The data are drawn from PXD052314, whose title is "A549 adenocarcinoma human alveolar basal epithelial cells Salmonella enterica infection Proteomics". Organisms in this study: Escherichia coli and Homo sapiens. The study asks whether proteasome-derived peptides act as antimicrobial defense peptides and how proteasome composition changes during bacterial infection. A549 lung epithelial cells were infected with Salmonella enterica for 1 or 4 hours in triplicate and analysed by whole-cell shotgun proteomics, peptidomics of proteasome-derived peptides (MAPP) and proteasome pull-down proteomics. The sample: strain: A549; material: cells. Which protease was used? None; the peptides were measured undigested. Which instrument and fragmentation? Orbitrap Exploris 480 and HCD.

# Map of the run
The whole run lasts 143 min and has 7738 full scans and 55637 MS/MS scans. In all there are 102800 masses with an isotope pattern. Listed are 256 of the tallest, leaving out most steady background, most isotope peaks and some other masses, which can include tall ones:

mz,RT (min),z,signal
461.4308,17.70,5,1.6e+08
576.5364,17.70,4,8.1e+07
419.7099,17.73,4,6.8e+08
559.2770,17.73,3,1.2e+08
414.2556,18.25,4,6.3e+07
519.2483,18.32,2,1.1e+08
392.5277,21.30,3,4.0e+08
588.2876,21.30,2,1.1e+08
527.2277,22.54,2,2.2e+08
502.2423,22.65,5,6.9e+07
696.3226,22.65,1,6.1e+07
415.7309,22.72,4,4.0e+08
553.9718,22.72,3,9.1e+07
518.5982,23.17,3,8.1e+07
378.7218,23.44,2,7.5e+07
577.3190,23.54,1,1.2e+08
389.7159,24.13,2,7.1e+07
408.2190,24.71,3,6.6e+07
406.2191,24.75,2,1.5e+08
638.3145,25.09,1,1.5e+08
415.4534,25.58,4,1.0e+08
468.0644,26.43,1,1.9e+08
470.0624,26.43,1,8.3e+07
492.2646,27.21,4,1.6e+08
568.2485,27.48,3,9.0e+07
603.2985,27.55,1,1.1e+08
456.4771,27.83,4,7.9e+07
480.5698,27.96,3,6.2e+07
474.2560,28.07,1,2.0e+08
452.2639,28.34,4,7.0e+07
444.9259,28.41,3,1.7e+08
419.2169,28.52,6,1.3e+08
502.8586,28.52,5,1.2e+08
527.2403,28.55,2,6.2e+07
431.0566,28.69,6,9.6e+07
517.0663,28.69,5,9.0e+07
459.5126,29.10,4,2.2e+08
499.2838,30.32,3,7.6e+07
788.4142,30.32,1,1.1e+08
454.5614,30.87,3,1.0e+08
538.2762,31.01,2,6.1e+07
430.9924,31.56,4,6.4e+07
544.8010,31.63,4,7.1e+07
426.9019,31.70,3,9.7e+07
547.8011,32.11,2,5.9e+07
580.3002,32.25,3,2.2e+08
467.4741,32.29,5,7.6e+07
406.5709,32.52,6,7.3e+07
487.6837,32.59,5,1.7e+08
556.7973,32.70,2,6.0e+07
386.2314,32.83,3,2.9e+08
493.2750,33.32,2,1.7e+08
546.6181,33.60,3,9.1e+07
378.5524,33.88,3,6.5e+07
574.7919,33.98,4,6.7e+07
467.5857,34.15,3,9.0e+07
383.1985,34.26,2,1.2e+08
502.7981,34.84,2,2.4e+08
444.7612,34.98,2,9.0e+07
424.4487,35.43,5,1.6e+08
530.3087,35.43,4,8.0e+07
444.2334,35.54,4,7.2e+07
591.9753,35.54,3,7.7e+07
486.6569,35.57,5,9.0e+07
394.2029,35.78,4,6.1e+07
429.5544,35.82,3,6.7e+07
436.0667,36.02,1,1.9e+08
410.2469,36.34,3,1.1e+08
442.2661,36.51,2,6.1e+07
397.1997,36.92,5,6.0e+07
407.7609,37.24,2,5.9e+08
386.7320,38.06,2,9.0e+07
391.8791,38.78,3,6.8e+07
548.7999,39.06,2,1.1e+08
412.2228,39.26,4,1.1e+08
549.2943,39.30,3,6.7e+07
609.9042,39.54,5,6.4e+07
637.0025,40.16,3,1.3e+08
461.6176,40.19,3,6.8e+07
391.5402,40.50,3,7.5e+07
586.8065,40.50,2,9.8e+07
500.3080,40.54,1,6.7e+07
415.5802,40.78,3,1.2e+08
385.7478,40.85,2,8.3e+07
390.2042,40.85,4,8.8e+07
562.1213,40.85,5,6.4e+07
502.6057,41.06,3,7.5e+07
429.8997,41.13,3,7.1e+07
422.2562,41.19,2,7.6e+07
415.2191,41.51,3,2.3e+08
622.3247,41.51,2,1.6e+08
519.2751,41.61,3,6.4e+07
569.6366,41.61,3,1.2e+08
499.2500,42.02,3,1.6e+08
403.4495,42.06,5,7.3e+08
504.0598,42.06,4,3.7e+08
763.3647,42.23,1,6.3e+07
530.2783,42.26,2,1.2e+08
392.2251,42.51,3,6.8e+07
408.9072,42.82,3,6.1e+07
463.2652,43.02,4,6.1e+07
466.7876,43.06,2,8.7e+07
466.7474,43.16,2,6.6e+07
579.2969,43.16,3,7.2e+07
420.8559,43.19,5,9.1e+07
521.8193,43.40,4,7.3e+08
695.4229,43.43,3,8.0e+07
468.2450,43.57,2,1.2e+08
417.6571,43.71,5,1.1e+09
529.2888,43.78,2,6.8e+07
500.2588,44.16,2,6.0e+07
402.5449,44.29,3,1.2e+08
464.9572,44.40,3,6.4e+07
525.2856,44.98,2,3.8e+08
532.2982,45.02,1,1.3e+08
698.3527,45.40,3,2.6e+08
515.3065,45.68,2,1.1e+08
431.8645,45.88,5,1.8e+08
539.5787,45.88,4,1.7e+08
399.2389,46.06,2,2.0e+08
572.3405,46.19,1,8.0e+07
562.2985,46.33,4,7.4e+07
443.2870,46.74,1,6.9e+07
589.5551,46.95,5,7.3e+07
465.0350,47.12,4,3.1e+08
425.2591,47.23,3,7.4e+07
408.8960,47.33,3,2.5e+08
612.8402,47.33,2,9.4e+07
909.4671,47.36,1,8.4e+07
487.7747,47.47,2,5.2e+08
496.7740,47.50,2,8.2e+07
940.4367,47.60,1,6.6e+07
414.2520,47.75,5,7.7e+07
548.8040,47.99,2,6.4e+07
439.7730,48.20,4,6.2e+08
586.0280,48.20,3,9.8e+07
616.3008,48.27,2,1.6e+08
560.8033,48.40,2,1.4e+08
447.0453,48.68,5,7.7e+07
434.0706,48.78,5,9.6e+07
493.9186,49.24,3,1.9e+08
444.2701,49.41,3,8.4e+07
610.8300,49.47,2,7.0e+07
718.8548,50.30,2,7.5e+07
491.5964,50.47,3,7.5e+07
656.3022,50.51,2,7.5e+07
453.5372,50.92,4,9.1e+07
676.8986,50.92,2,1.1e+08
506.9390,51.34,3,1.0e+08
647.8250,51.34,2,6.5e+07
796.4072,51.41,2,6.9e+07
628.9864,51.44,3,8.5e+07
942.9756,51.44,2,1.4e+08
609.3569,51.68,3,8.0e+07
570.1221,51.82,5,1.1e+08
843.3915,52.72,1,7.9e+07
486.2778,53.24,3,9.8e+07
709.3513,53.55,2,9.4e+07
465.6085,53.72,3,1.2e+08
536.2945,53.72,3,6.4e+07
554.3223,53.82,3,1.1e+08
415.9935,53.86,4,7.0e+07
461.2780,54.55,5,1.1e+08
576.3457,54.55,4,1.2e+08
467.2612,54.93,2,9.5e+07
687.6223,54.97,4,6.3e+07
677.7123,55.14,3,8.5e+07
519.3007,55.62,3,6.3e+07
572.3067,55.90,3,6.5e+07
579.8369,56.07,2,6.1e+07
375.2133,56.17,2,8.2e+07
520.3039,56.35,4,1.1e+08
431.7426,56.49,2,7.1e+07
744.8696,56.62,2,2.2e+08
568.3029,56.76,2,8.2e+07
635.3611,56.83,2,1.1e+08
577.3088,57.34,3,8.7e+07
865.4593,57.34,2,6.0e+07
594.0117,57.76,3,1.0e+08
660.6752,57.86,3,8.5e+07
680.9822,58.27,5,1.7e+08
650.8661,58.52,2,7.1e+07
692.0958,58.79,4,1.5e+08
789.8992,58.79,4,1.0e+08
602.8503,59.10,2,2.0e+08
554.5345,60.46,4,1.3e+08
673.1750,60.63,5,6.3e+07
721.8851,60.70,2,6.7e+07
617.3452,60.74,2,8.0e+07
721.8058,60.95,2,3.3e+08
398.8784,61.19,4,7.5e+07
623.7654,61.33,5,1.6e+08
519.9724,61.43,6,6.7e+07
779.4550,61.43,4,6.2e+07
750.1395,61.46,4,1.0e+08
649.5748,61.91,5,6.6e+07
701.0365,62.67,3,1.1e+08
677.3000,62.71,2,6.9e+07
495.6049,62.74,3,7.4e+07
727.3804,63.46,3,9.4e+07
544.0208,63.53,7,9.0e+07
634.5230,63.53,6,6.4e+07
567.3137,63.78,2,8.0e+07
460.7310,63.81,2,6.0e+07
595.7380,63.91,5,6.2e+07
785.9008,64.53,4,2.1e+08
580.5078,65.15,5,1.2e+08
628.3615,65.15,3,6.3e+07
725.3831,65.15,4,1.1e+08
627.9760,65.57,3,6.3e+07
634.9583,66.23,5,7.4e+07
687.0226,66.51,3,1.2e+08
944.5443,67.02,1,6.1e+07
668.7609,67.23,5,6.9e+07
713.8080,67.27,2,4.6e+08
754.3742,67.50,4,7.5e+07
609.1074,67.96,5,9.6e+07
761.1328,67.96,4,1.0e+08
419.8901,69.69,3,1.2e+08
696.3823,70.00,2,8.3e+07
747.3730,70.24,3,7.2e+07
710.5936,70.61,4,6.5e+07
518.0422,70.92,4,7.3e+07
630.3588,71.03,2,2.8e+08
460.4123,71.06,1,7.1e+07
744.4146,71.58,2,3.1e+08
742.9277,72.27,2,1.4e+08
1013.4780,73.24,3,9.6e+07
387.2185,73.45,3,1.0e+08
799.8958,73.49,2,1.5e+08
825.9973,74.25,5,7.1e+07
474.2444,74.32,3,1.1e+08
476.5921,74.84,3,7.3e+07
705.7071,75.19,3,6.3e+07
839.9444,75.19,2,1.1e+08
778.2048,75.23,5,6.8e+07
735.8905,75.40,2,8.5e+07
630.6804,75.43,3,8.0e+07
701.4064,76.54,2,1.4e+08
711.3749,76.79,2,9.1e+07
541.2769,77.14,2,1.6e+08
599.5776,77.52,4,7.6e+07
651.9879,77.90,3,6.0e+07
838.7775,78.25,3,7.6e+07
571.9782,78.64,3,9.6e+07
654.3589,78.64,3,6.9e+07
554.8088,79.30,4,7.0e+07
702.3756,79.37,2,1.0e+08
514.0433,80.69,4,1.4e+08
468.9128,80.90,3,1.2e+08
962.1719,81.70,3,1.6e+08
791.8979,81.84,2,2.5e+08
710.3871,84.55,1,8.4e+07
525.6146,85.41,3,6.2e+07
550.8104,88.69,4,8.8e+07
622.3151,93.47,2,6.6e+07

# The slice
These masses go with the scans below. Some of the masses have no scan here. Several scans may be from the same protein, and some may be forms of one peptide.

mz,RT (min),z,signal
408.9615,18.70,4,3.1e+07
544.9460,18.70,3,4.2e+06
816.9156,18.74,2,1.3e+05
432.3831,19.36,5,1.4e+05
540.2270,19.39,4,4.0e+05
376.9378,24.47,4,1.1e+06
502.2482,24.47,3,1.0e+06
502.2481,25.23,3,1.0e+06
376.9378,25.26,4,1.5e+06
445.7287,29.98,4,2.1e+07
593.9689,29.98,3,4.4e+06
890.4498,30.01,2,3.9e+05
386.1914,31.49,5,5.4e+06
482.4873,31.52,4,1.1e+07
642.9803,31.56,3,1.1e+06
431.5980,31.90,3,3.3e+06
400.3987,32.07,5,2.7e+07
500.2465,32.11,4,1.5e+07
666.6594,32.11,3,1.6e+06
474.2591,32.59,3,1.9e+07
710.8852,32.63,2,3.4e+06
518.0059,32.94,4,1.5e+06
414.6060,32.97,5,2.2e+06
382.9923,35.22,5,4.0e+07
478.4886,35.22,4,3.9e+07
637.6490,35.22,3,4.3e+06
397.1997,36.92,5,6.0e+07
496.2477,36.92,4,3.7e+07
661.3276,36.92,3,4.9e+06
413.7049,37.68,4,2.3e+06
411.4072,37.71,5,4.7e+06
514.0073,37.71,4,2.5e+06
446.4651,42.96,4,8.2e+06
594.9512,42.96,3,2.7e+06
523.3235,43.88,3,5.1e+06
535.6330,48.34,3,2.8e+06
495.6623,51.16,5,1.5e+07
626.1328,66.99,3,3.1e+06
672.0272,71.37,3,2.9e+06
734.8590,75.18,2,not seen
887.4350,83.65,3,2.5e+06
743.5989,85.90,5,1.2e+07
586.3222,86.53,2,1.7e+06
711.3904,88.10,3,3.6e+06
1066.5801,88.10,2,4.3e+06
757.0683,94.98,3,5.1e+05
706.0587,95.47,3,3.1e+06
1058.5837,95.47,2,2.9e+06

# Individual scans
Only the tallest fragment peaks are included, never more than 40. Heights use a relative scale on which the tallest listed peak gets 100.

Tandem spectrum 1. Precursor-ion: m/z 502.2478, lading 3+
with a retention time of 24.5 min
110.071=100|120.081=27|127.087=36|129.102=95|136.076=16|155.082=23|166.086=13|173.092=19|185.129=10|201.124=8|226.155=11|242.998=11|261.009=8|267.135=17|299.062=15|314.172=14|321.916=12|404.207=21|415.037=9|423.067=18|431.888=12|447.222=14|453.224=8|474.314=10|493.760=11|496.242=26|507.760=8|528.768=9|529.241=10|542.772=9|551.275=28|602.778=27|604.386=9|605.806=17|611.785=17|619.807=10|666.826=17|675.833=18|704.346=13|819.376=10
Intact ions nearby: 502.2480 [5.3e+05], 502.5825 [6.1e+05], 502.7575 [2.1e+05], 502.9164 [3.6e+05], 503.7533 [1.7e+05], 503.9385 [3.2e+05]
Candidate sequences: {"GPKGFGRGGAESHTF": "90%"}
Annotated peaks: 166.086 [y1] | 267.135 [y2] | 611.785 [y12 2+] | 675.833 [y13 2+] | 155.082 [b2] | 507.760 [b11 2+] | 551.275 [b12 2+] | 619.807 [b13 2+] | 602.778 [y12-H2O 2+] | 666.826 [y13-H2O 2+] | 127.087 [a2] | 496.242 [parent-H2O 3+] | 226.155 [internal PK] | 110.071 [imm H] | 120.081 [imm F]

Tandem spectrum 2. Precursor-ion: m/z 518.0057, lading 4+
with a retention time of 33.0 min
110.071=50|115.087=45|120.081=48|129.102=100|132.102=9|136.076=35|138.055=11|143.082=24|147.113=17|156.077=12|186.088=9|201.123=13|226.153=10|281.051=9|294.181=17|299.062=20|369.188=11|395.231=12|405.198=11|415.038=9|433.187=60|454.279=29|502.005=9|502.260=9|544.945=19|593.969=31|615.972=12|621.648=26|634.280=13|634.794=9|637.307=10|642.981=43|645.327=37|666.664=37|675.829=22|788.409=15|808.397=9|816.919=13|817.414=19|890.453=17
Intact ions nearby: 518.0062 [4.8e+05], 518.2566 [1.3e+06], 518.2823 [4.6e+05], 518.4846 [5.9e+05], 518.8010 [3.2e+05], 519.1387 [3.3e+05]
Candidate sequences: {"AAM[Oxidation]FGPKGFGRGGAESHTFK": "90%"}
Annotated peaks: 147.113 [y1] | 294.181 [y2] | 395.231 [y3] | 675.829 [y13 2+] | 788.409 [y15 2+] | 816.919 [y16 2+] | 544.945 [y16 3+] | 890.453 [y17 2+] | 593.969 [y17 3+] | 642.981 [y18 3+] | 666.664 [y19 3+] | 143.082 [b2] | 129.102 [y1-H2O] | 808.397 [y16-NH3 2+] | 115.087 [a2] | 502.005 [parent-CH4SO 4+] | 186.088 [internal GGA] | 110.071 [imm H] | 120.081 [imm F] | 502.260 [parent-CH4SO 4+ iso1] | 817.414 [y16 2+ iso1]

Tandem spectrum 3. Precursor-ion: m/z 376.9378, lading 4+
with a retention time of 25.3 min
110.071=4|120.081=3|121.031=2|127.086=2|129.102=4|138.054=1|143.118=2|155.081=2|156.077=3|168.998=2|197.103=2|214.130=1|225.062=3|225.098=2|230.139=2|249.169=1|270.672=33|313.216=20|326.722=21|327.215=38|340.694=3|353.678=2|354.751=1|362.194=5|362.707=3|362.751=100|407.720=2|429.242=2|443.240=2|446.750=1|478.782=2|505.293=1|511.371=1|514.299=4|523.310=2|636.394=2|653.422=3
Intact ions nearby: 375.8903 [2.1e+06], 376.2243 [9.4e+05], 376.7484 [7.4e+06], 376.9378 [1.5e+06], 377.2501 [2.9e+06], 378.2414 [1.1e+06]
Candidate sequences: {"GPKGFGRGGAESHTF": "60%"}
Annotated peaks: 155.081 [b2] | 407.720 [b9 2+] | 443.240 [b10 2+] | 127.086 [a2] | 110.071 [imm H] | 120.081 [imm F]

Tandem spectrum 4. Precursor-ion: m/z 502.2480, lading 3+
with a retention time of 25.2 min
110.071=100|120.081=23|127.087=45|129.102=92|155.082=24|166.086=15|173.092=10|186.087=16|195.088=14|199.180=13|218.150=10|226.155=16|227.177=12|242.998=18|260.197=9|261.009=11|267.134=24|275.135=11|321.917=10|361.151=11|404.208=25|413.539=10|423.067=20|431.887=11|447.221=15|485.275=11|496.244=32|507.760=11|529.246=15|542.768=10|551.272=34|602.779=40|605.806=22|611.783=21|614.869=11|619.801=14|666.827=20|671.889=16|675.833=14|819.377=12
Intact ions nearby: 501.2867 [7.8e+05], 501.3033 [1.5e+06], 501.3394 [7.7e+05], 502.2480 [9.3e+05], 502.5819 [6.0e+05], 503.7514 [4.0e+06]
Same precursor as scan 1. Recurring here: that scan's b2, b11 2+, b12 2+, b13 2+, y1, y2, y12 2+ and y13 2+.
Candidate sequences: {"GPKGFGRGGAESHTF": "90%"}
Annotated peaks: 166.086 [y1] | 267.134 [y2] | 611.783 [y12 2+] | 675.833 [y13 2+] | 155.082 [b2] | 507.760 [b11 2+] | 551.272 [b12 2+] | 619.801 [b13 2+] | 602.779 [y12-H2O 2+] | 666.827 [y13-H2O 2+] | 542.768 [b12-NH3 2+] | 127.087 [a2] | 496.244 [parent-H2O 3+] | 186.087 [internal GGA] | 226.155 [internal PK] | 110.071 [imm H] | 120.081 [imm F]

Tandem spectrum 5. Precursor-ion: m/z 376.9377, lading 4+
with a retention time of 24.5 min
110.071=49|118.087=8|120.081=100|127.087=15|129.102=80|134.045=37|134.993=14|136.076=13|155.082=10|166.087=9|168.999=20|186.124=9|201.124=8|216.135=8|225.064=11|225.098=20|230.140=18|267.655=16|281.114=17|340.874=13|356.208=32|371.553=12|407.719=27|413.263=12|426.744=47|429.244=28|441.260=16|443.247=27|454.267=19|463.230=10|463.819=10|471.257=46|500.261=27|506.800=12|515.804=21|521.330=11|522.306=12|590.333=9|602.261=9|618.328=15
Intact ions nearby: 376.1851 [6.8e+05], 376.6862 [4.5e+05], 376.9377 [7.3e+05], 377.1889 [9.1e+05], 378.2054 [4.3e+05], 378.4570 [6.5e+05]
Candidate sequences: {"GPKGFGRGGAESHTF": "90%"}
Annotated peaks: 166.087 [y1] | 155.082 [b2] | 407.719 [b9 2+] | 443.247 [b10 2+] | 602.261 [y5-H2O] | 127.087 [a2] | 110.071 [imm H] | 120.081 [imm F]

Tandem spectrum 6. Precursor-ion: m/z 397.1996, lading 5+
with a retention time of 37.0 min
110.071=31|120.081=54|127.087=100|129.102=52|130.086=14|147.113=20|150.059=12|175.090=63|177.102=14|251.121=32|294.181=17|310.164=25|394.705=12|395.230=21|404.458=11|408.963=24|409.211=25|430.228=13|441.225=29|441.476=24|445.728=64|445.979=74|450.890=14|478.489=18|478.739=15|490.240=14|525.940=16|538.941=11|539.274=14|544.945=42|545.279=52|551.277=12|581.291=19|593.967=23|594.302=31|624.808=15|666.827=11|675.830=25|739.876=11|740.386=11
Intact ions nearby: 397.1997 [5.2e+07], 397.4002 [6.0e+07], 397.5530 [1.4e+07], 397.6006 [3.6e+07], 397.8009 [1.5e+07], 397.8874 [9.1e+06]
Relative to scan 2, the neutral mass is about 87.03 Da lighter. The peaks in common include scan 2's y1, y2, y3, y13 2+, y16 3+ and y17 3+.
Candidate sequences: {"AMFGPKGFGRGGAESHTFK": "99%"}
Annotated peaks: 147.113 [y1] | 294.181 [y2] | 395.230 [y3] | 310.164 [y5 2+] | 545.279 [y10 2+] | 675.830 [y13 2+] | 450.890 [y13 3+] | 739.876 [y14 2+] | 525.940 [y15 3+] | 544.945 [y16 3+] | 593.967 [y17 3+] | 129.102 [y1-H2O] | 130.086 [y1-NH3] | 666.827 [y13-H2O 2+] | 175.090 [a2] | 110.071 [imm H] | 120.081 [imm F] | 594.302 [y17 3+ iso1]

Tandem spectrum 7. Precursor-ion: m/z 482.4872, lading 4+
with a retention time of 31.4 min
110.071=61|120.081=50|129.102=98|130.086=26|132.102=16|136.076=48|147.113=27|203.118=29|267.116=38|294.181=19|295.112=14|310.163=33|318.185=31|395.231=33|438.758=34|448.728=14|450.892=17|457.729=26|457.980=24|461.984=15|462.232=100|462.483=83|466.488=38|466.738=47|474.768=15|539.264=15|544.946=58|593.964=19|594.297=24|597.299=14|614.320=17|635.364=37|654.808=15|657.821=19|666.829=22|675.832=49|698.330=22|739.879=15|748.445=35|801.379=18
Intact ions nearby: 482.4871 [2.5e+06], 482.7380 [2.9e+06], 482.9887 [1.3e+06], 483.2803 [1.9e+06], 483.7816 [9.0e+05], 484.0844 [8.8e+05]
Against scan 2, the neutral mass is about 142.07 Da lighter. The peaks in common include scan 2's y1, y2, y3, y13 2+, y16 3+ and y17 3+.
Candidate sequences: {"M[Oxidation]FGPKGFGRGGAESHTFK": "99%"}
Annotated peaks: 147.113 [y1] | 294.181 [y2] | 395.231 [y3] | 310.163 [y5 2+] | 675.832 [y13 2+] | 450.892 [y13 3+] | 739.879 [y14 2+] | 544.946 [y16 3+] | 593.964 [y17 3+] | 295.112 [b2] | 654.808 [b13 2+] | 698.330 [b14 2+] | 129.102 [y1-H2O] | 130.086 [y1-NH3] | 801.379 [y7-H2O] | 666.829 [y13-H2O 2+] | 267.116 [a2] | 466.488 [parent-CH4SO 4+] | 110.071 [imm H] | 120.081 [imm F] | 466.738 [parent-CH4SO 4+ iso1] | 594.297 [y17 3+ iso1]

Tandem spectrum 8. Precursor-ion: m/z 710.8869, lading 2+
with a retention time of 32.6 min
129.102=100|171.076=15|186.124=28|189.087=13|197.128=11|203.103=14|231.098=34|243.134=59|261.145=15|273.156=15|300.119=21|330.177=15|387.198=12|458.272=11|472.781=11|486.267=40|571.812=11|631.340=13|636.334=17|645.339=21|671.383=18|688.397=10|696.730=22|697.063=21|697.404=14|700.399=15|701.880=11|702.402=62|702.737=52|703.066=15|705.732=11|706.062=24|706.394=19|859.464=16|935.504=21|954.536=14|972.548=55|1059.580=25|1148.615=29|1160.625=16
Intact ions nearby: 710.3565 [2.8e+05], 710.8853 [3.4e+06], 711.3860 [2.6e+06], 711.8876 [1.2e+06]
Candidate sequences: {"SGKGGVGKSTISTEL": "99%"}
Annotated peaks: 261.145 [y2] | 935.504 [y9] | 1148.615 [y12] | 273.156 [b3] | 330.177 [b4] | 387.198 [b5] | 486.267 [b6] | 671.383 [b8] | 859.464 [b10] | 972.548 [b11] | 1059.580 [b12] | 1160.625 [b13] | 645.339 [b14 2+] | 243.134 [y2-H2O] | 954.536 [b11-H2O] | 571.812 [b13-H2O 2+] | 636.334 [b14-H2O 2+] | 458.272 [a6] | 701.880 [parent-H2O 2+] | 171.076 [internal ST-H2O] | 186.124 [internal GK] | 189.087 [internal ST] | 203.103 [internal TE-CO] | 231.098 [internal TE]

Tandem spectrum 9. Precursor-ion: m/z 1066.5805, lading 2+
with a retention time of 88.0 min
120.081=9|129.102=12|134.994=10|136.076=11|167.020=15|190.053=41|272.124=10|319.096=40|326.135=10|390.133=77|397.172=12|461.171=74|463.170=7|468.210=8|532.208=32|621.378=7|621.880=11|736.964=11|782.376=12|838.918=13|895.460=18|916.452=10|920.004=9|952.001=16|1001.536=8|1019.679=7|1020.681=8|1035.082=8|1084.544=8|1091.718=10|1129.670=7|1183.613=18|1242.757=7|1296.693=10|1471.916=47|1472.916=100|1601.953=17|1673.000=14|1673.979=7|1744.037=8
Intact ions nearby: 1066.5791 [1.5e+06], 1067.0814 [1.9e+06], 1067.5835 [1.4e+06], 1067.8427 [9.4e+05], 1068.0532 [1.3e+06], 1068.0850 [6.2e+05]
Candidate sequences: {"[Acetyl]-M[Oxidation]EAAAEPGNLAGVRHIILVL": "90%"}
Annotated peaks: 1019.679 [y9] | 1471.916 [y14] | 190.053 [b1] | 319.096 [b2] | 390.133 [b3] | 461.171 [b4] | 532.208 [b5] | 326.135 [b3-CH4SO] | 397.172 [b4-CH4SO] | 468.210 [b5-CH4SO] | 272.124 [internal EAA] | 1020.681 [y9 iso1]

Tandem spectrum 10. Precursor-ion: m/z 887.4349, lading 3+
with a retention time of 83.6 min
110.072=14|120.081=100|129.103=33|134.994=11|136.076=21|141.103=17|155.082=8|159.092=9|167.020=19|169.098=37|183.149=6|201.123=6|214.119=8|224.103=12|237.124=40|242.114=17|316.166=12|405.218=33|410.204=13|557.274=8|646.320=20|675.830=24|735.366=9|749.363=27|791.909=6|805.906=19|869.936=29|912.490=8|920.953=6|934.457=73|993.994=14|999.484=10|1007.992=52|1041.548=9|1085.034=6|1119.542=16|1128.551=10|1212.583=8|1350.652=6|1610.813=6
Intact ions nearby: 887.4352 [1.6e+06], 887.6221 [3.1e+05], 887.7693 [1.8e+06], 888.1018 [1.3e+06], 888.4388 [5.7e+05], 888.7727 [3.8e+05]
Candidate sequences: {"PALMRTLEEGHDFIQEFPGSPAFA": "99%"}
Annotated peaks: 237.124 [y2] | 405.218 [y4] | 646.320 [y7] | 169.098 [b2] | 1041.548 [b9] | 1350.652 [b12] | 675.830 [b12 2+] | 749.363 [b13 2+] | 1610.813 [b14] | 805.906 [b14 2+] | 869.936 [b15 2+] | 934.457 [b16 2+] | 1007.992 [b17 2+] | 1085.034 [b19 2+] | 1128.551 [b20 2+] | 1212.583 [b22 2+] | 999.484 [b17-NH3 2+] | 1119.542 [b20-H2O 2+] | 141.103 [a2] | 155.082 [internal PG] | 224.103 [internal PGS-H2O] | 242.114 [internal PGS] | 316.166 [internal PAF] | 410.204 [internal PGSPA] | 557.274 [internal PGSPAF] | 110.072 [imm H] | 120.081 [imm F]

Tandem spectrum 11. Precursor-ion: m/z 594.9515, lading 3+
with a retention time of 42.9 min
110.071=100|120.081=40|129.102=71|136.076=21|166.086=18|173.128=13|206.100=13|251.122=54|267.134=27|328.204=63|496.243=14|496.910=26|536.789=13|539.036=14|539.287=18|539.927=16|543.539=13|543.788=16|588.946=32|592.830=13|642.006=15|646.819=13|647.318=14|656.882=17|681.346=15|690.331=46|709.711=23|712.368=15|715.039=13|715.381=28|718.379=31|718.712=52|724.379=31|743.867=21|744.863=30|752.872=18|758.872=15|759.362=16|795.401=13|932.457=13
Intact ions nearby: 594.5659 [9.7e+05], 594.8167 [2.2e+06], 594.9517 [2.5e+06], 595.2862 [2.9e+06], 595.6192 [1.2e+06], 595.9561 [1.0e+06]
Relative to scan 4, this peptide measures about 278.11 Da heavier. Recurring here: that scan's y1 and y2. Shifted by that mass, divided by the ion's charge: that scan's b11 2+ to 646.819 (b13 2+ here), b12 2+ to 690.331 (b14 2+ here), b13 2+ to 758.872 (b15 2+ here).
Candidate sequences: {"MFGPKGFGRGGAESHTF": "90%"}
Annotated peaks: 166.086 [y1] | 267.134 [y2] | 752.872 [y15 2+] | 646.819 [b13 2+] | 690.331 [b14 2+] | 758.872 [b15 2+] | 743.867 [y15-H2O 2+] | 251.122 [a2] | 588.946 [parent-H2O 3+] | 110.071 [imm H] | 120.081 [imm F] | 647.318 [b13 2+ iso1]

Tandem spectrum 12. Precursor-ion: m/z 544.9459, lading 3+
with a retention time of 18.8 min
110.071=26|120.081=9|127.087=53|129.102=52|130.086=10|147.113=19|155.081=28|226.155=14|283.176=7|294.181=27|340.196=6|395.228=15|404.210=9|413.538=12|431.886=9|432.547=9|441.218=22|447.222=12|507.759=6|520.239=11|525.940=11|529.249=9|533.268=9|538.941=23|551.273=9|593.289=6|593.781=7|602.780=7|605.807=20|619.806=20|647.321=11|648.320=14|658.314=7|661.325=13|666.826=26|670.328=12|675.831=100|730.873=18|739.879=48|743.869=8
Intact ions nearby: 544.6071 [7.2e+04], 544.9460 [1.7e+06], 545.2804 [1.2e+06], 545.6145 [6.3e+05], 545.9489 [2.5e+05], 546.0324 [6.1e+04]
Against scan 4, the neutral mass is about 128.09 Da heavier. The peaks in common include scan 4's b2, b11 2+, b12 2+ and b13 2+. Shifted by that mass, divided by the ion's charge: that scan's y1 to 294.181 (y2 here), y2 to 395.228 (y3 here), y12 2+ to 675.831 (y13 2+ here), y13 2+ to 739.879 (y14 2+ here).
Candidate sequences: {"GPKGFGRGGAESHTFK": "99%"}
Annotated peaks: 147.113 [y1] | 294.181 [y2] | 395.228 [y3] | 647.321 [y12 2+] | 675.831 [y13 2+] | 739.879 [y14 2+] | 525.940 [y15 3+] | 155.081 [b2] | 283.176 [b3] | 340.196 [b4] | 507.759 [b11 2+] | 551.273 [b12 2+] | 619.806 [b13 2+] | 670.328 [b14 2+] | 743.869 [b15 2+] | 129.102 [y1-H2O] | 130.086 [y1-NH3] | 666.826 [y13-H2O 2+] | 730.873 [y14-H2O 2+] | 661.325 [b14-H2O 2+] | 127.087 [a2] | 538.941 [parent-H2O 3+] | 226.155 [internal PK] | 110.071 [imm H] | 120.081 [imm F]

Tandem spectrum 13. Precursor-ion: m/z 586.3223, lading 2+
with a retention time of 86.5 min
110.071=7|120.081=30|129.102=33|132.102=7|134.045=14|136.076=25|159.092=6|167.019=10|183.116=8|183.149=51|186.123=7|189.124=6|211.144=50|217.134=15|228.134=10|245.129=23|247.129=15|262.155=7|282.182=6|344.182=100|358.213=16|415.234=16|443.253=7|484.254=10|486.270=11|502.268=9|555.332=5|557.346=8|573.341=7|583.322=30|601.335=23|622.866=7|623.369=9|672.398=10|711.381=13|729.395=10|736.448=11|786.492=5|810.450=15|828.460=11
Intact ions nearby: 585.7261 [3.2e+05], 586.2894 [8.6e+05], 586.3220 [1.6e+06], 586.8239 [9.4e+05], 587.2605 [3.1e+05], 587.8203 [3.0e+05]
Candidate sequences: {"AGVPFLGSVPLD": "90%"}
Annotated peaks: 134.045 [y1] | 247.129 [y2] | 344.182 [y3] | 443.253 [y4] | 228.134 [b3] | 729.395 [b8] | 828.460 [b9] | 711.381 [b8-H2O] | 810.450 [b9-H2O] | 358.213 [internal PFL] | 415.234 [internal PFLG] | 502.268 [internal PFLGS] | 601.335 [internal PFLGSV] | 120.081 [imm F]

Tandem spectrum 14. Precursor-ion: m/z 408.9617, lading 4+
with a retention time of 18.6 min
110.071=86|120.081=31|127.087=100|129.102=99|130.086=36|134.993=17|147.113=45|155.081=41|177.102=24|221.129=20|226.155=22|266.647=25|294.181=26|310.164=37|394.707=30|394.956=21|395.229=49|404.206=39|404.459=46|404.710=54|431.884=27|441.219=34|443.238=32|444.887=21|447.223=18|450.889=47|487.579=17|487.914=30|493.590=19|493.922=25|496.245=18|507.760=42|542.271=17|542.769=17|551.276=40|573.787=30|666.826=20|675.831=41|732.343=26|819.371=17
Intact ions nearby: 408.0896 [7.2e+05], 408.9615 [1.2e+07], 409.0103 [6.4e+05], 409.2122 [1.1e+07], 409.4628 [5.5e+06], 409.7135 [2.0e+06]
Same neutral mass as scan 12, in a different charge state and at about the same time. The peaks in common include scan 12's b2, b11 2+, b12 2+, y1, y2, y3 and y13 2+.
Candidate sequences: {"GPKGFGRGGAESHTFK": "99%"}
Annotated peaks: 147.113 [y1] | 294.181 [y2] | 395.229 [y3] | 266.647 [y4 2+] | 310.164 [y5 2+] | 573.787 [y11 2+] | 431.884 [y12 3+] | 675.831 [y13 2+] | 450.889 [y13 3+] | 493.590 [y14 3+] | 394.707 [y15 4+] | 155.081 [b2] | 443.238 [b10 2+] | 507.760 [b11 2+] | 551.276 [b12 2+] | 447.223 [b14 3+] | 496.245 [b15 3+] | 129.102 [y1-H2O] | 130.086 [y1-NH3] | 666.826 [y13-H2O 2+] | 542.271 [b12-H2O 2+] | 127.087 [a2] | 404.459 [parent-H2O 4+] | 226.155 [internal PK] | 110.071 [imm H] | 120.081 [imm F] | 394.956 [y15 4+ iso1] | 404.710 [parent-H2O 4+ iso1] | 493.922 [y14 3+ iso1] | 542.769 [b12-H2O 2+ iso1]

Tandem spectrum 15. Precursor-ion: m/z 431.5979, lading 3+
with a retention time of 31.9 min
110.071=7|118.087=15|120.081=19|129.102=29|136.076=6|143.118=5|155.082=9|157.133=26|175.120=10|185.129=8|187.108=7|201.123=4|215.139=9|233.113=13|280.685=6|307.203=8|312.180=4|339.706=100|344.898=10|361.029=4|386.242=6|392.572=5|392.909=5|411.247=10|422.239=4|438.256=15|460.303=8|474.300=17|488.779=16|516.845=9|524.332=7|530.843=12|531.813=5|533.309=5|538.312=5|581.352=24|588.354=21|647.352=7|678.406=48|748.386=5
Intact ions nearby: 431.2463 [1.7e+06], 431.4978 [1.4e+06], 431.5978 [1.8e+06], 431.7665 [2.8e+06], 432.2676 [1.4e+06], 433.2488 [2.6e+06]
Candidate sequences: none found

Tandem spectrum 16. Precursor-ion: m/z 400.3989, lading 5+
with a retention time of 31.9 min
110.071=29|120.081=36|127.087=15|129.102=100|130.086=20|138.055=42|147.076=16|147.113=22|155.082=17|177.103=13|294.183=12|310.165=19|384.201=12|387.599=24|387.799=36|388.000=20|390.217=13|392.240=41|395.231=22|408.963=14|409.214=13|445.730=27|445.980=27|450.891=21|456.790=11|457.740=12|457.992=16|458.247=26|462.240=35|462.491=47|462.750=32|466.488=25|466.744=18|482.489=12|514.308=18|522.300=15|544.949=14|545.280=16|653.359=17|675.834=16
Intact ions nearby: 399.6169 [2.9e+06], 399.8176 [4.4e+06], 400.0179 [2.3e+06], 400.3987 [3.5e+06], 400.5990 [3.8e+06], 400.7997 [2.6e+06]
Compared with scan 6, this peptide measures about 16.00 Da heavier. Shared peaks include scan 6's y1, y2, y3, y5 2+, y10 2+, y13 2+, y13 3+ and y16 3+.
Candidate sequences: {"AM[Oxidation]FGPKGFGRGGAESHTFK": "90%"}
Annotated peaks: 147.113 [y1] | 294.183 [y2] | 395.231 [y3] | 310.165 [y5 2+] | 545.280 [y10 2+] | 675.834 [y13 2+] | 450.891 [y13 3+] | 544.949 [y16 3+] | 129.102 [y1-H2O] | 130.086 [y1-NH3] | 155.082 [b2-CH4SO] | 387.599 [parent-CH4SO 5+] | 390.217 [internal KGFG] | 110.071 [imm H] | 120.081 [imm F] | 387.799 [parent-CH4SO 5+ iso1] | 388.000 [parent-CH4SO 5+ iso2]

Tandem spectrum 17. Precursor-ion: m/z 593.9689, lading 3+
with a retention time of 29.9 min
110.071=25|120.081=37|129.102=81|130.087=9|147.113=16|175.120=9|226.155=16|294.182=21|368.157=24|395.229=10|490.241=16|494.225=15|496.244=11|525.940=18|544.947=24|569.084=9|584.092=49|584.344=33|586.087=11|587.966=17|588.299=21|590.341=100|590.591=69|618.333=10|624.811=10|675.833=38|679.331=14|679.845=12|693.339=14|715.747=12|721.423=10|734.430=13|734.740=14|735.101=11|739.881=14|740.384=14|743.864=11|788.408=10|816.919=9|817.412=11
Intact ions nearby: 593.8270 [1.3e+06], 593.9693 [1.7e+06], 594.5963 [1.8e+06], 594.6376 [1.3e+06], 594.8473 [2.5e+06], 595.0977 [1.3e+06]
Against scan 14, this peptide measures about 147.07 Da heavier. The peaks in common include scan 14's y1, y2, y3 and y13 2+. Shifted by that mass, divided by the ion's charge: scan 14's b12 2+ to 624.811 (b13 2+ here).
Candidate sequences: {"FGPKGFGRGGAESHTFK": "99%"}
Annotated peaks: 147.113 [y1] | 294.182 [y2] | 395.229 [y3] | 675.833 [y13 2+] | 739.881 [y14 2+] | 788.408 [y15 2+] | 525.940 [y15 3+] | 816.919 [y16 2+] | 544.947 [y16 3+] | 624.811 [b13 2+] | 693.339 [b14 2+] | 743.864 [b15 2+] | 129.102 [y1-H2O] | 130.087 [y1-NH3] | 587.966 [parent-H2O 3+] | 588.299 [parent-NH3 3+] | 110.071 [imm H] | 120.081 [imm F] | 740.384 [y14 2+ iso1]

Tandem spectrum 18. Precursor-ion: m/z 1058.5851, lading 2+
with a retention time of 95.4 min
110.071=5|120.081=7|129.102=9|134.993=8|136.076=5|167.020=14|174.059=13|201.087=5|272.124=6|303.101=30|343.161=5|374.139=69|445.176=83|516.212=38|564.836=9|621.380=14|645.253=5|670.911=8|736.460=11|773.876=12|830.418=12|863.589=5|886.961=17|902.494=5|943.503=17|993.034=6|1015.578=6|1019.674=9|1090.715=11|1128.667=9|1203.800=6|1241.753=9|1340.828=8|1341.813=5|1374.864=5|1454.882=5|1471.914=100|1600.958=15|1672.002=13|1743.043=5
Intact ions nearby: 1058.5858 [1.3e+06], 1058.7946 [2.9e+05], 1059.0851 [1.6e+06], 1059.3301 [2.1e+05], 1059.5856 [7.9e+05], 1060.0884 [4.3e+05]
Relative to scan 9, this peptide measures about 15.99 Da lighter. Shared peaks include that scan's y9 and y14. Shifted by that mass: that scan's b1 to 174.059, b2 to 303.101, b3 to 374.139, b4 to 445.176, b5 to 516.212.
Candidate sequences: {"[Acetyl]-MEAAAEPGNLAGVRHIILVL": "99%"}
Annotated peaks: 863.589 [y7] | 1019.674 [y9] | 1090.715 [y10] | 1203.800 [y11] | 1374.864 [y13] | 1471.914 [y14] | 736.460 [y14 2+] | 1600.958 [y15] | 1672.002 [y16] | 1743.043 [y17] | 174.059 [b1] | 303.101 [b2] | 374.139 [b3] | 445.176 [b4] | 516.212 [b5] | 645.253 [b6] | 773.876 [b15 2+] | 830.418 [b16 2+] | 886.961 [b17 2+] | 943.503 [b18 2+] | 993.034 [b19 2+] | 1454.882 [y14-NH3] | 201.087 [internal EA] | 272.124 [internal EAA] | 343.161 [internal EAAA] | 110.071 [imm H]

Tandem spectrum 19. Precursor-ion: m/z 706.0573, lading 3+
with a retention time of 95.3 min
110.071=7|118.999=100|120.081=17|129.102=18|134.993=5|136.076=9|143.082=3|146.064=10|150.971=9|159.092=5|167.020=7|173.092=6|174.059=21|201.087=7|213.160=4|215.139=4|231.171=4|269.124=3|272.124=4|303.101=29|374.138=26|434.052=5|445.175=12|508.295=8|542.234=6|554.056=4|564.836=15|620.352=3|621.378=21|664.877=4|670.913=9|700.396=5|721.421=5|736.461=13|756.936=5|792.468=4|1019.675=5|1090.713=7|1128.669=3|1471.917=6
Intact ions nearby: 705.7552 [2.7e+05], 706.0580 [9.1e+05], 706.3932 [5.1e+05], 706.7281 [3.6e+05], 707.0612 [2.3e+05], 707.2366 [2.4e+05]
The same neutral mass as scan 18, at another charge and at about the same time. The peaks in common include that scan's b1, b2, b3, b4, y9, y10, y14 and y14 2+.
Candidate sequences: {"[Acetyl]-MEAAAEPGNLAGVRHIILVL": "90%"}
Annotated peaks: 231.171 [y2] | 1019.675 [y9] | 1090.713 [y10] | 1471.917 [y14] | 736.461 [y14 2+] | 174.059 [b1] | 303.101 [b2] | 374.138 [b3] | 445.175 [b4] | 213.160 [y2-H2O] | 792.468 [y15-NH3 2+] | 146.064 [a1] | 269.124 [internal PGN] | 272.124 [internal EAA] | 110.071 [imm H]

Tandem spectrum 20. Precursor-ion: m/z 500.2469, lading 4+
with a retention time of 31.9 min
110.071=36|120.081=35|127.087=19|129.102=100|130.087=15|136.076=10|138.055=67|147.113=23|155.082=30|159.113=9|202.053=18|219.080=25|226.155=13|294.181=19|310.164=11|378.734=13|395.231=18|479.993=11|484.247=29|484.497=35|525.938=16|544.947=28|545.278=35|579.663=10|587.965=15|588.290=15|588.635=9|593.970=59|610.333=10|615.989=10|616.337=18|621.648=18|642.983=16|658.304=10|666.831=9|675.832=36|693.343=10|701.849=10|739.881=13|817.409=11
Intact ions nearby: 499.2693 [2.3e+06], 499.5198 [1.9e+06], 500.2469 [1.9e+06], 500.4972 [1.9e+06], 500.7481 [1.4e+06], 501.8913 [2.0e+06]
The same neutral mass as scan 16, in a different charge state and at about the same time. The peaks in common include that scan's y1, y2, y3, y5 2+, y10 2+, y13 2+ and y16 3+.
Candidate sequences: {"AM[Oxidation]FGPKGFGRGGAESHTFK": "99%"}
Annotated peaks: 147.113 [y1] | 294.181 [y2] | 395.231 [y3] | 310.164 [y5 2+] | 545.278 [y10 2+] | 675.832 [y13 2+] | 739.881 [y14 2+] | 525.938 [y15 3+] | 544.947 [y16 3+] | 593.970 [y17 3+] | 642.983 [y18 3+] | 219.080 [b2] | 129.102 [y1-H2O] | 130.087 [y1-NH3] | 666.831 [y13-H2O 2+] | 155.082 [b2-CH4SO] | 484.247 [parent-CH4SO 4+] | 226.155 [internal PK] | 110.071 [imm H] | 120.081 [imm F] | 484.497 [parent-CH4SO 4+ iso1]

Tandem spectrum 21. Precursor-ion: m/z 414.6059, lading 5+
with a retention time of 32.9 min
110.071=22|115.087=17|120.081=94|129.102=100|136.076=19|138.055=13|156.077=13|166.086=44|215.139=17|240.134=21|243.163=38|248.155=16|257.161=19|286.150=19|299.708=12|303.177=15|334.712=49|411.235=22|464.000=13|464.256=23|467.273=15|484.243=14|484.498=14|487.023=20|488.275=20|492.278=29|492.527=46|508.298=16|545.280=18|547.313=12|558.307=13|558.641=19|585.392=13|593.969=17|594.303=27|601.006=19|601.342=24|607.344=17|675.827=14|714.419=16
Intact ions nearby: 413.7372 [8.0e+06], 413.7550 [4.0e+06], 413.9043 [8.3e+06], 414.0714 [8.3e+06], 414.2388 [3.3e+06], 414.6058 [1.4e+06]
Compared with scan 20, this peptide measures about 71.03 Da heavier. Recurring here: scan 20's y10 2+, y13 2+ and y17 3+.
Candidate sequences: {"AAM[Oxidation]FGPKGFGRGGAESHTFK": "60%"}
Annotated peaks: 545.280 [y10 2+] | 675.827 [y13 2+] | 593.969 [y17 3+] | 484.243 [b15 3+] | 129.102 [y1-H2O] | 115.087 [a2] | 110.071 [imm H] | 120.081 [imm F] | 594.303 [y17 3+ iso1]

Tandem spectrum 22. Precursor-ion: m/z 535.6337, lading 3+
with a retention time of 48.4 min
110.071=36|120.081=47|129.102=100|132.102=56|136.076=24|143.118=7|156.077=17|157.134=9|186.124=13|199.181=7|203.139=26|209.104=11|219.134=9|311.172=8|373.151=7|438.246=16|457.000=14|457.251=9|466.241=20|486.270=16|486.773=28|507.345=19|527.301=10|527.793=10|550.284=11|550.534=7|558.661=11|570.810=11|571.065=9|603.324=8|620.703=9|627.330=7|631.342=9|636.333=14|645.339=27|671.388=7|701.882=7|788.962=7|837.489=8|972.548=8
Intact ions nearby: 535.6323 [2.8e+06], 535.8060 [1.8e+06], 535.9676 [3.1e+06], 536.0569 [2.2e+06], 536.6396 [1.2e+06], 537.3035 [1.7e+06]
Against scan 8, the neutral mass is about 184.12 Da heavier. Recurring here: that scan's b6, b8, b11 and b14 2+.
Candidate sequences: {"SGKGGVGKSTISTELAL": "90%"}
Annotated peaks: 132.102 [y1] | 203.139 [y2] | 486.270 [b6] | 671.388 [b8] | 972.548 [b11] | 486.773 [b11 2+] | 645.339 [b14 2+] | 701.882 [b15 2+] | 636.333 [b14-H2O 2+]

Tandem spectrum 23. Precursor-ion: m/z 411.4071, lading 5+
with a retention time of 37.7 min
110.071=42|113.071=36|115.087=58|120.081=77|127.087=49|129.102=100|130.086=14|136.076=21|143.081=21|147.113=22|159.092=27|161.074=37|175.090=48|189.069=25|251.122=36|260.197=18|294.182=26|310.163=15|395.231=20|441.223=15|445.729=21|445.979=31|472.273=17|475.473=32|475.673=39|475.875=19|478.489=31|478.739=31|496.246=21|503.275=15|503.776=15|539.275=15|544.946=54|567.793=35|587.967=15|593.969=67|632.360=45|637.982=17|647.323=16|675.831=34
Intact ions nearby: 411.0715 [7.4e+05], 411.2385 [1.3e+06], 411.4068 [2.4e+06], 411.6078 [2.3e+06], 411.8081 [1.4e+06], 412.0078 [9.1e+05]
Against scan 2, this peptide measures about 15.99 Da lighter. The peaks in common include scan 2's b2, y1, y2, y3, y13 2+, y16 3+ and y17 3+.
Candidate sequences: {"AAMFGPKGFGRGGAESHTFK": "90%"}
Annotated peaks: 147.113 [y1] | 294.182 [y2] | 395.231 [y3] | 310.163 [y5 2+] | 647.323 [y12 2+] | 675.831 [y13 2+] | 544.946 [y16 3+] | 593.969 [y17 3+] | 143.081 [b2] | 129.102 [y1-H2O] | 130.086 [y1-NH3] | 115.087 [a2] | 110.071 [imm H] | 120.081 [imm F]

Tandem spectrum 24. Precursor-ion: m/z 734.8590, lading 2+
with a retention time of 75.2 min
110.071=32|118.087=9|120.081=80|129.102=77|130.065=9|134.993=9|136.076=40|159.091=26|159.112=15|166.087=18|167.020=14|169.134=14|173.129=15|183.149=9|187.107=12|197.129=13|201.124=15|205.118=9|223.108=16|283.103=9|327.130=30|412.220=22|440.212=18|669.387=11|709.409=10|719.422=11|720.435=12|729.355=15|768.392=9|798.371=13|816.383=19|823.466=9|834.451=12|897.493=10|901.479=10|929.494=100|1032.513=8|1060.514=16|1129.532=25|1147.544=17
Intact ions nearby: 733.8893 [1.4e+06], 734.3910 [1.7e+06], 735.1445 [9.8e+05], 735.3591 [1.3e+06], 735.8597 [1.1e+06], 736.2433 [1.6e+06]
Candidate sequences: {"DREQSISLMSVGF": "99%"}
Annotated peaks: 166.087 [y1] | 223.108 [y2] | 729.355 [b6] | 816.383 [b7] | 1060.514 [b9] | 1147.544 [b10] | 798.371 [b7-H2O] | 1129.532 [b10-H2O] | 1032.513 [a9] | 120.081 [imm F]

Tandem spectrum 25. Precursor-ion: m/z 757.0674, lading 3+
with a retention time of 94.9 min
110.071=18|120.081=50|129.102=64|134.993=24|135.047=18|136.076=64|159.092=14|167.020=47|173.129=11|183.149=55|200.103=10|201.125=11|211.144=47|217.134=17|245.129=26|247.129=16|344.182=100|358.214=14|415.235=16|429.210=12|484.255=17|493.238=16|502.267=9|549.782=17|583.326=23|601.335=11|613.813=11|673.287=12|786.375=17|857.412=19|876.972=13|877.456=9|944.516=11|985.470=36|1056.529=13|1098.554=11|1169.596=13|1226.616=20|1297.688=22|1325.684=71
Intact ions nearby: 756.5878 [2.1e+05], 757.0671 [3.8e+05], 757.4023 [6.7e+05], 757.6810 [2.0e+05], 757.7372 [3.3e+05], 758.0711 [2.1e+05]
Relative to scan 13, this peptide measures about 1097.55 Da heavier. Shared peaks include that scan's y2 and y3. Shifted by that mass: that scan's b3 to 1325.684 (b14 here).
Candidate sequences: {"SRGGGEELAQLAGVPFLGSVPLD": "90%"}
Annotated peaks: 247.129 [y2] | 344.182 [y3] | 944.516 [y9] | 673.287 [b7] | 786.375 [b8] | 857.412 [b9] | 429.210 [b9 2+] | 985.470 [b10] | 493.238 [b10 2+] | 1098.554 [b11] | 549.782 [b11 2+] | 1169.596 [b12] | 1226.616 [b13] | 613.813 [b13 2+] | 1325.684 [b14] | 1297.688 [a14] | 183.149 [internal PL-CO] | 200.103 [internal AQ] | 211.144 [internal PL] | 217.134 [internal PF-CO] | 245.129 [internal PF] | 358.214 [internal PFL] | 415.235 [internal PFLG] | 502.267 [internal PFLGS] | 601.335 [internal PFLGSV] | 120.081 [imm F]

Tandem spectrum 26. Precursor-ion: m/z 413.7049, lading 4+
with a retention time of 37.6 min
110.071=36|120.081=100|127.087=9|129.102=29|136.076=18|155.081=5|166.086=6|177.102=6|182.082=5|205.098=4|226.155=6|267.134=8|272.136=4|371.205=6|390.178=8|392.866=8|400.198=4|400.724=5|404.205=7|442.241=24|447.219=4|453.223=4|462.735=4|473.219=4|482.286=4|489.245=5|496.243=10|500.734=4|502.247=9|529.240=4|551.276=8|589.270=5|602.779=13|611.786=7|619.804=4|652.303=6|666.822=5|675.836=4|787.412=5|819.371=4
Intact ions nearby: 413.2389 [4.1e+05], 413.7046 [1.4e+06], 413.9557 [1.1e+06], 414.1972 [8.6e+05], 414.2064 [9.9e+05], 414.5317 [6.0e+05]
Relative to scan 17, this peptide measures about 128.09 Da lighter. Moved by the same mass, divided by the ion's charge: scan 17's y2 to 166.086 (y1 here), y3 to 267.134 (y2 here), y13 2+ to 611.786 (y12 2+ here), y14 2+ to 675.836 (y13 2+ here), y16 3+ to 502.247 (y15 3+ here).
Candidate sequences: {"FGPKGFGRGGAESHTF": "90%"}
Annotated peaks: 166.086 [y1] | 267.134 [y2] | 611.786 [y12 2+] | 675.836 [y13 2+] | 502.247 [y15 3+] | 205.098 [b2] | 496.243 [b15 3+] | 473.219 [y4-H2O] | 500.734 [y10-H2O 2+] | 602.779 [y12-H2O 2+] | 666.822 [y13-H2O 2+] | 177.102 [a2] | 127.087 [internal GP-CO] | 155.081 [internal GP] | 226.155 [internal PK] | 110.071 [imm H] | 120.081 [imm F]

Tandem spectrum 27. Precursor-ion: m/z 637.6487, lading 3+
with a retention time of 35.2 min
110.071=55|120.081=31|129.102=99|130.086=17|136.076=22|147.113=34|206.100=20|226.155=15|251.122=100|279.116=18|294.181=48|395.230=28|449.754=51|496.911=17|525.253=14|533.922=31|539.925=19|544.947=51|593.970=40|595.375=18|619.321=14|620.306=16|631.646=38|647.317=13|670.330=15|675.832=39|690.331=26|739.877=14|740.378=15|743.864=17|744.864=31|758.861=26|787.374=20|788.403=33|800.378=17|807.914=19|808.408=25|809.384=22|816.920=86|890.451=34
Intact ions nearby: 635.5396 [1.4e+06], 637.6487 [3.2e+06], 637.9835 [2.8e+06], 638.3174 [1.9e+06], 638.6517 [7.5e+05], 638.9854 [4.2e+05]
Relative to scan 7, this peptide measures about 16.00 Da lighter. Recurring here: scan 7's y1, y2, y3, y13 2+, y14 2+, y16 3+ and y17 3+. Moved by the same mass, divided by the ion's charge: that scan's b2 to 279.116, b14 2+ to 690.331.
Candidate sequences: {"MFGPKGFGRGGAESHTFK": "99%"}
Annotated peaks: 147.113 [y1] | 294.181 [y2] | 395.230 [y3] | 619.321 [y5] | 647.317 [y12 2+] | 675.832 [y13 2+] | 739.877 [y14 2+] | 788.403 [y15 2+] | 816.920 [y16 2+] | 544.947 [y16 3+] | 890.451 [y17 2+] | 593.970 [y17 3+] | 279.116 [b2] | 690.331 [b14 2+] | 758.861 [b15 2+] | 809.384 [b16 2+] | 129.102 [y1-H2O] | 130.086 [y1-NH3] | 807.914 [y16-H2O 2+] | 808.408 [y16-NH3 2+] | 800.378 [b16-H2O 2+] | 251.122 [a2] | 631.646 [parent-H2O 3+] | 226.155 [internal PK] | 110.071 [imm H] | 120.081 [imm F] | 740.378 [y14 2+ iso1]

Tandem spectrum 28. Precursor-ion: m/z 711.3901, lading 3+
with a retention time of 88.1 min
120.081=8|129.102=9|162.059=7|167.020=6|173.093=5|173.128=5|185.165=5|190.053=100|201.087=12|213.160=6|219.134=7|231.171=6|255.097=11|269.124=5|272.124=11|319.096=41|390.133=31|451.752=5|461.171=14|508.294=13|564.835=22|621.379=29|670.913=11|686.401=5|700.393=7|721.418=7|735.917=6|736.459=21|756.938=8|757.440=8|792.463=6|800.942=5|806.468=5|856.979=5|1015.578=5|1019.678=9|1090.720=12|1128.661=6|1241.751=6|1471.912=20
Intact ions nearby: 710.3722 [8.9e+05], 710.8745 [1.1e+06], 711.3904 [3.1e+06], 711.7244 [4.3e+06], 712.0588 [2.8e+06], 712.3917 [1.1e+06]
Same neutral mass as scan 9, at another charge and at about the same time. Recurring here: that scan's b1, b2, b3, b4, y9 and y14.
Candidate sequences: {"[Acetyl]-M[Oxidation]EAAAEPGNLAGVRHIILVL": "90%"}
Annotated peaks: 231.171 [y2] | 1019.678 [y9] | 1090.720 [y10] | 1471.912 [y14] | 736.459 [y14 2+] | 190.053 [b1] | 319.096 [b2] | 390.133 [b3] | 461.171 [b4] | 213.160 [y2-H2O] | 792.463 [y15-NH3 2+] | 255.097 [b2-CH4SO] | 162.059 [a1] | 173.093 [internal EA-CO] | 201.087 [internal EA] | 269.124 [internal PGN] | 272.124 [internal EAA]

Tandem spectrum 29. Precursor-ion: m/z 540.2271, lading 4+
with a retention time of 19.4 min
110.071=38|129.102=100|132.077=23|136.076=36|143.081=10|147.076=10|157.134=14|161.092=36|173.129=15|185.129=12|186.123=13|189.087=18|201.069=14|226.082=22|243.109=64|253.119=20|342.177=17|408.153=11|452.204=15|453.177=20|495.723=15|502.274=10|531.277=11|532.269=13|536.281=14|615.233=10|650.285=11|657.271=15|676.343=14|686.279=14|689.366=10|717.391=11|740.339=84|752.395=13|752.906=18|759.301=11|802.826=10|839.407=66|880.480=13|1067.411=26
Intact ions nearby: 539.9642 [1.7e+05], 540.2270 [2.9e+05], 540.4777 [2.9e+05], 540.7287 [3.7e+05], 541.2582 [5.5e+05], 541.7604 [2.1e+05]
Candidate sequences: {"TSGGHAEHEGKPYCNHPCYA": "90%"}
Annotated peaks: 253.119 [y2] | 453.177 [y4] | 1067.411 [y9] | 657.271 [y18 3+] | 686.279 [y19 3+] | 189.087 [b2] | 161.092 [a2] | 615.233 [internal PYCNH] | 110.071 [imm H] | 136.076 [imm Y]

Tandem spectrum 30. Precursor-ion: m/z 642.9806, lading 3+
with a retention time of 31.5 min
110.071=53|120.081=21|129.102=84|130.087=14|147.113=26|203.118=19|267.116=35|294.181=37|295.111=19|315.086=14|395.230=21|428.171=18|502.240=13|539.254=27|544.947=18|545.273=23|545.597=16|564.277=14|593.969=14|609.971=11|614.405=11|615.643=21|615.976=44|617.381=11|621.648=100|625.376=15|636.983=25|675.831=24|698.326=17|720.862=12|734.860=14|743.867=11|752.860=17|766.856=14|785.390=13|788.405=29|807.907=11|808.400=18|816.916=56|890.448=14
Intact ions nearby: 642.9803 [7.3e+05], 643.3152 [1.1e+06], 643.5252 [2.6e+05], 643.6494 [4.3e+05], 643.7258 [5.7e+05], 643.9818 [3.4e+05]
The same neutral mass as scan 7, at another charge and at about the same time. Recurring here: that scan's b2, b14 2+, y1, y2, y3, y13 2+, y16 3+ and y17 3+.
Candidate sequences: {"M[Oxidation]FGPKGFGRGGAESHTFK": "99%"}
Annotated peaks: 147.113 [y1] | 294.181 [y2] | 395.230 [y3] | 545.273 [y10 2+] | 675.831 [y13 2+] | 788.405 [y15 2+] | 816.916 [y16 2+] | 544.947 [y16 3+] | 890.448 [y17 2+] | 593.969 [y17 3+] | 295.111 [b2] | 698.326 [b14 2+] | 766.856 [b15 2+] | 129.102 [y1-H2O] | 130.087 [y1-NH3] | 807.907 [y16-H2O 2+] | 808.400 [y16-NH3 2+] | 267.116 [a2] | 621.648 [parent-CH4SO 3+] | 636.983 [parent-H2O 3+] | 110.071 [imm H] | 120.081 [imm F]

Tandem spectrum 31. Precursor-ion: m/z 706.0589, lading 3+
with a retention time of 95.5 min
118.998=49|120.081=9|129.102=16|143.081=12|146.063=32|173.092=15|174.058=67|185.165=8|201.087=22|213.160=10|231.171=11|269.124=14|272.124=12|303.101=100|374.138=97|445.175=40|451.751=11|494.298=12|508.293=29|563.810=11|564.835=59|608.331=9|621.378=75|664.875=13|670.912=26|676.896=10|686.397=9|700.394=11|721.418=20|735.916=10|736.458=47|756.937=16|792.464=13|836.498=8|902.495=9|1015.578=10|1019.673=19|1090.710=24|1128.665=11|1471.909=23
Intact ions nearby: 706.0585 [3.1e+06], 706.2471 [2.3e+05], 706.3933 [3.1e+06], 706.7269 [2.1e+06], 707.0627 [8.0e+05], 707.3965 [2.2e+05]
The same neutral mass as scan 18, at another charge and at about the same time. Shared peaks include that scan's b1, b2, b3, b4, y9, y10, y14 and y14 2+.
Candidate sequences: {"[Acetyl]-MEAAAEPGNLAGVRHIILVL": "90%"}
Annotated peaks: 231.171 [y2] | 1019.673 [y9] | 1090.710 [y10] | 1471.909 [y14] | 736.458 [y14 2+] | 836.498 [y16 2+] | 174.058 [b1] | 303.101 [b2] | 374.138 [b3] | 445.175 [b4] | 213.160 [y2-H2O] | 792.464 [y15-NH3 2+] | 146.063 [a1] | 143.081 [internal AA] | 173.092 [internal EA-CO] | 201.087 [internal EA] | 269.124 [internal PGN] | 272.124 [internal EAA]

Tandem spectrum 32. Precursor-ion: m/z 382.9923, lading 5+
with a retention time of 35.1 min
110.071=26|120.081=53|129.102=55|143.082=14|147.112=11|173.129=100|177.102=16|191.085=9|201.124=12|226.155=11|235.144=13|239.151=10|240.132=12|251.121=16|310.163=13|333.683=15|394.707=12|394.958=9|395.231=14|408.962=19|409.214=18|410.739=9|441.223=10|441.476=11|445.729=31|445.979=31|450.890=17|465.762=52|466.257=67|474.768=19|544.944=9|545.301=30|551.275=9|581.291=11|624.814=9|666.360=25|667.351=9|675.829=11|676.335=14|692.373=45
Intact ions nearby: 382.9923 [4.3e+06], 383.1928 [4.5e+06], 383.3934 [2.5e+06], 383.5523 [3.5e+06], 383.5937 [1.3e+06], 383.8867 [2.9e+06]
Same neutral mass as scan 27, in a different charge state and at about the same time. Shared peaks include that scan's y1, y3, y13 2+ and y16 3+.
Candidate sequences: {"MFGPKGFGRGGAESHTFK": "90%"}
Annotated peaks: 147.112 [y1] | 395.231 [y3] | 310.163 [y5 2+] | 675.829 [y13 2+] | 450.890 [y13 3+] | 544.944 [y16 3+] | 129.102 [y1-H2O] | 251.121 [a2] | 110.071 [imm H] | 120.081 [imm F] | 676.335 [y13 2+ iso1]

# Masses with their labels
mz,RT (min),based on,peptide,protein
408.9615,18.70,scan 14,GPKGFGRGGAESHTFK,CRIP1
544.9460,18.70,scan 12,GPKGFGRGGAESHTFK,CRIP1
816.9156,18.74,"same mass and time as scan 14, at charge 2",GPKGFGRGGAESHTFK,CRIP1
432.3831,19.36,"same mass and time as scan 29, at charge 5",TSGGHAEHEGKPYCNHPCYA,CRIP1
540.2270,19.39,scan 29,TSGGHAEHEGKPYCNHPCYA,CRIP1
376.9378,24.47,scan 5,GPKGFGRGGAESHTF,CRIP1
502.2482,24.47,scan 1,GPKGFGRGGAESHTF,CRIP1
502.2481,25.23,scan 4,GPKGFGRGGAESHTF,CRIP1
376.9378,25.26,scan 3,GPKGFGRGGAESHTF (uncertain),"CRIP1, if the peptide is right"
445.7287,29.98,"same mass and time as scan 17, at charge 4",FGPKGFGRGGAESHTFK,CRIP1
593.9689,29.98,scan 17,FGPKGFGRGGAESHTFK,CRIP1
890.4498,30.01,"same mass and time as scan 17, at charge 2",FGPKGFGRGGAESHTFK,CRIP1
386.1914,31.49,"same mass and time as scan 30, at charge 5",M[Oxidation]FGPKGFGRGGAESHTFK,CRIP1
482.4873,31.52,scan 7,M[Oxidation]FGPKGFGRGGAESHTFK,CRIP1
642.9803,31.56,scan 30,M[Oxidation]FGPKGFGRGGAESHTFK,CRIP1
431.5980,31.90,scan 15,no label,-
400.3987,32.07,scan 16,AM[Oxidation]FGPKGFGRGGAESHTFK,CRIP1
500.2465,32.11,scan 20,AM[Oxidation]FGPKGFGRGGAESHTFK,CRIP1
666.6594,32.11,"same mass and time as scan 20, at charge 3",AM[Oxidation]FGPKGFGRGGAESHTFK,CRIP1
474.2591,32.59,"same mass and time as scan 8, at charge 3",SGKGGVGKSTISTEL,NUBP2
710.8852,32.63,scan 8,SGKGGVGKSTISTEL,NUBP2
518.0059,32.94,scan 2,AAM[Oxidation]FGPKGFGRGGAESHTFK,CRIP1
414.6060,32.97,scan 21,AAM[Oxidation]FGPKGFGRGGAESHTFK (uncertain),"CRIP1, if the peptide is right"
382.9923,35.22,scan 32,MFGPKGFGRGGAESHTFK,CRIP1
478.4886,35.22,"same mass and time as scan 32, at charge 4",MFGPKGFGRGGAESHTFK,CRIP1
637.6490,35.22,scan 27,MFGPKGFGRGGAESHTFK,CRIP1
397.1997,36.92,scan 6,AMFGPKGFGRGGAESHTFK,CRIP1
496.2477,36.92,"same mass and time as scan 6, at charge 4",AMFGPKGFGRGGAESHTFK,CRIP1
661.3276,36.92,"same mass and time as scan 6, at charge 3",AMFGPKGFGRGGAESHTFK,CRIP1
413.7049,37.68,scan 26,FGPKGFGRGGAESHTF,CRIP1
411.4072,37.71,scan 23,AAMFGPKGFGRGGAESHTFK,CRIP1
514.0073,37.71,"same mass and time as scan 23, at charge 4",AAMFGPKGFGRGGAESHTFK,CRIP1
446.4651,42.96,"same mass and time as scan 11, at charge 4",MFGPKGFGRGGAESHTF,CRIP1
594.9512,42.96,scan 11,MFGPKGFGRGGAESHTF,CRIP1
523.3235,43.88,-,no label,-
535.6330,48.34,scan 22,SGKGGVGKSTISTELAL,NUBP2
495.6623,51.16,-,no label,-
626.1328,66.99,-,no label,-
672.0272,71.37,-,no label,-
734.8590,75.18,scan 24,DREQSISLMSVGF,NUBP2
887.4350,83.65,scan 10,PALMRTLEEGHDFIQEFPGSPAFA,NUBP2
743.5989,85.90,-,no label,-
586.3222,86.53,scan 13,AGVPFLGSVPLD,NUBP2
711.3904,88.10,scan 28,[Acetyl]-M[Oxidation]EAAAEPGNLAGVRHIILVL,NUBP2
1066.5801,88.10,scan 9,[Acetyl]-M[Oxidation]EAAAEPGNLAGVRHIILVL,NUBP2
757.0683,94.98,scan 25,SRGGGEELAQLAGVPFLGSVPLD,NUBP2
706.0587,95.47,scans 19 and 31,[Acetyl]-MEAAAEPGNLAGVRHIILVL,NUBP2
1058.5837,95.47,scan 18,[Acetyl]-MEAAAEPGNLAGVRHIILVL,NUBP2

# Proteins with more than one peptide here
- Scans 1, 2, 4, 5, 6, 7, 11, 12, 14, 16, 17, 20, 23, 26, 27, 29, 30 and 32: 9 peptides of Cysteine-rich protein 1 (CRIP1, P50238). These scans cover residues 39-77 of its 77 residues. Scans 3 and 21 may belong here too.
- Scans 8, 9, 10, 13, 18, 19, 22, 24, 25, 28 and 31: 7 peptides of Cytosolic Fe-S cluster assembly factor NUBP2 (NUBP2, Q9Y5Y2). These scans cover residues 1-37, 82-94 and 207-253 of its 271 residues.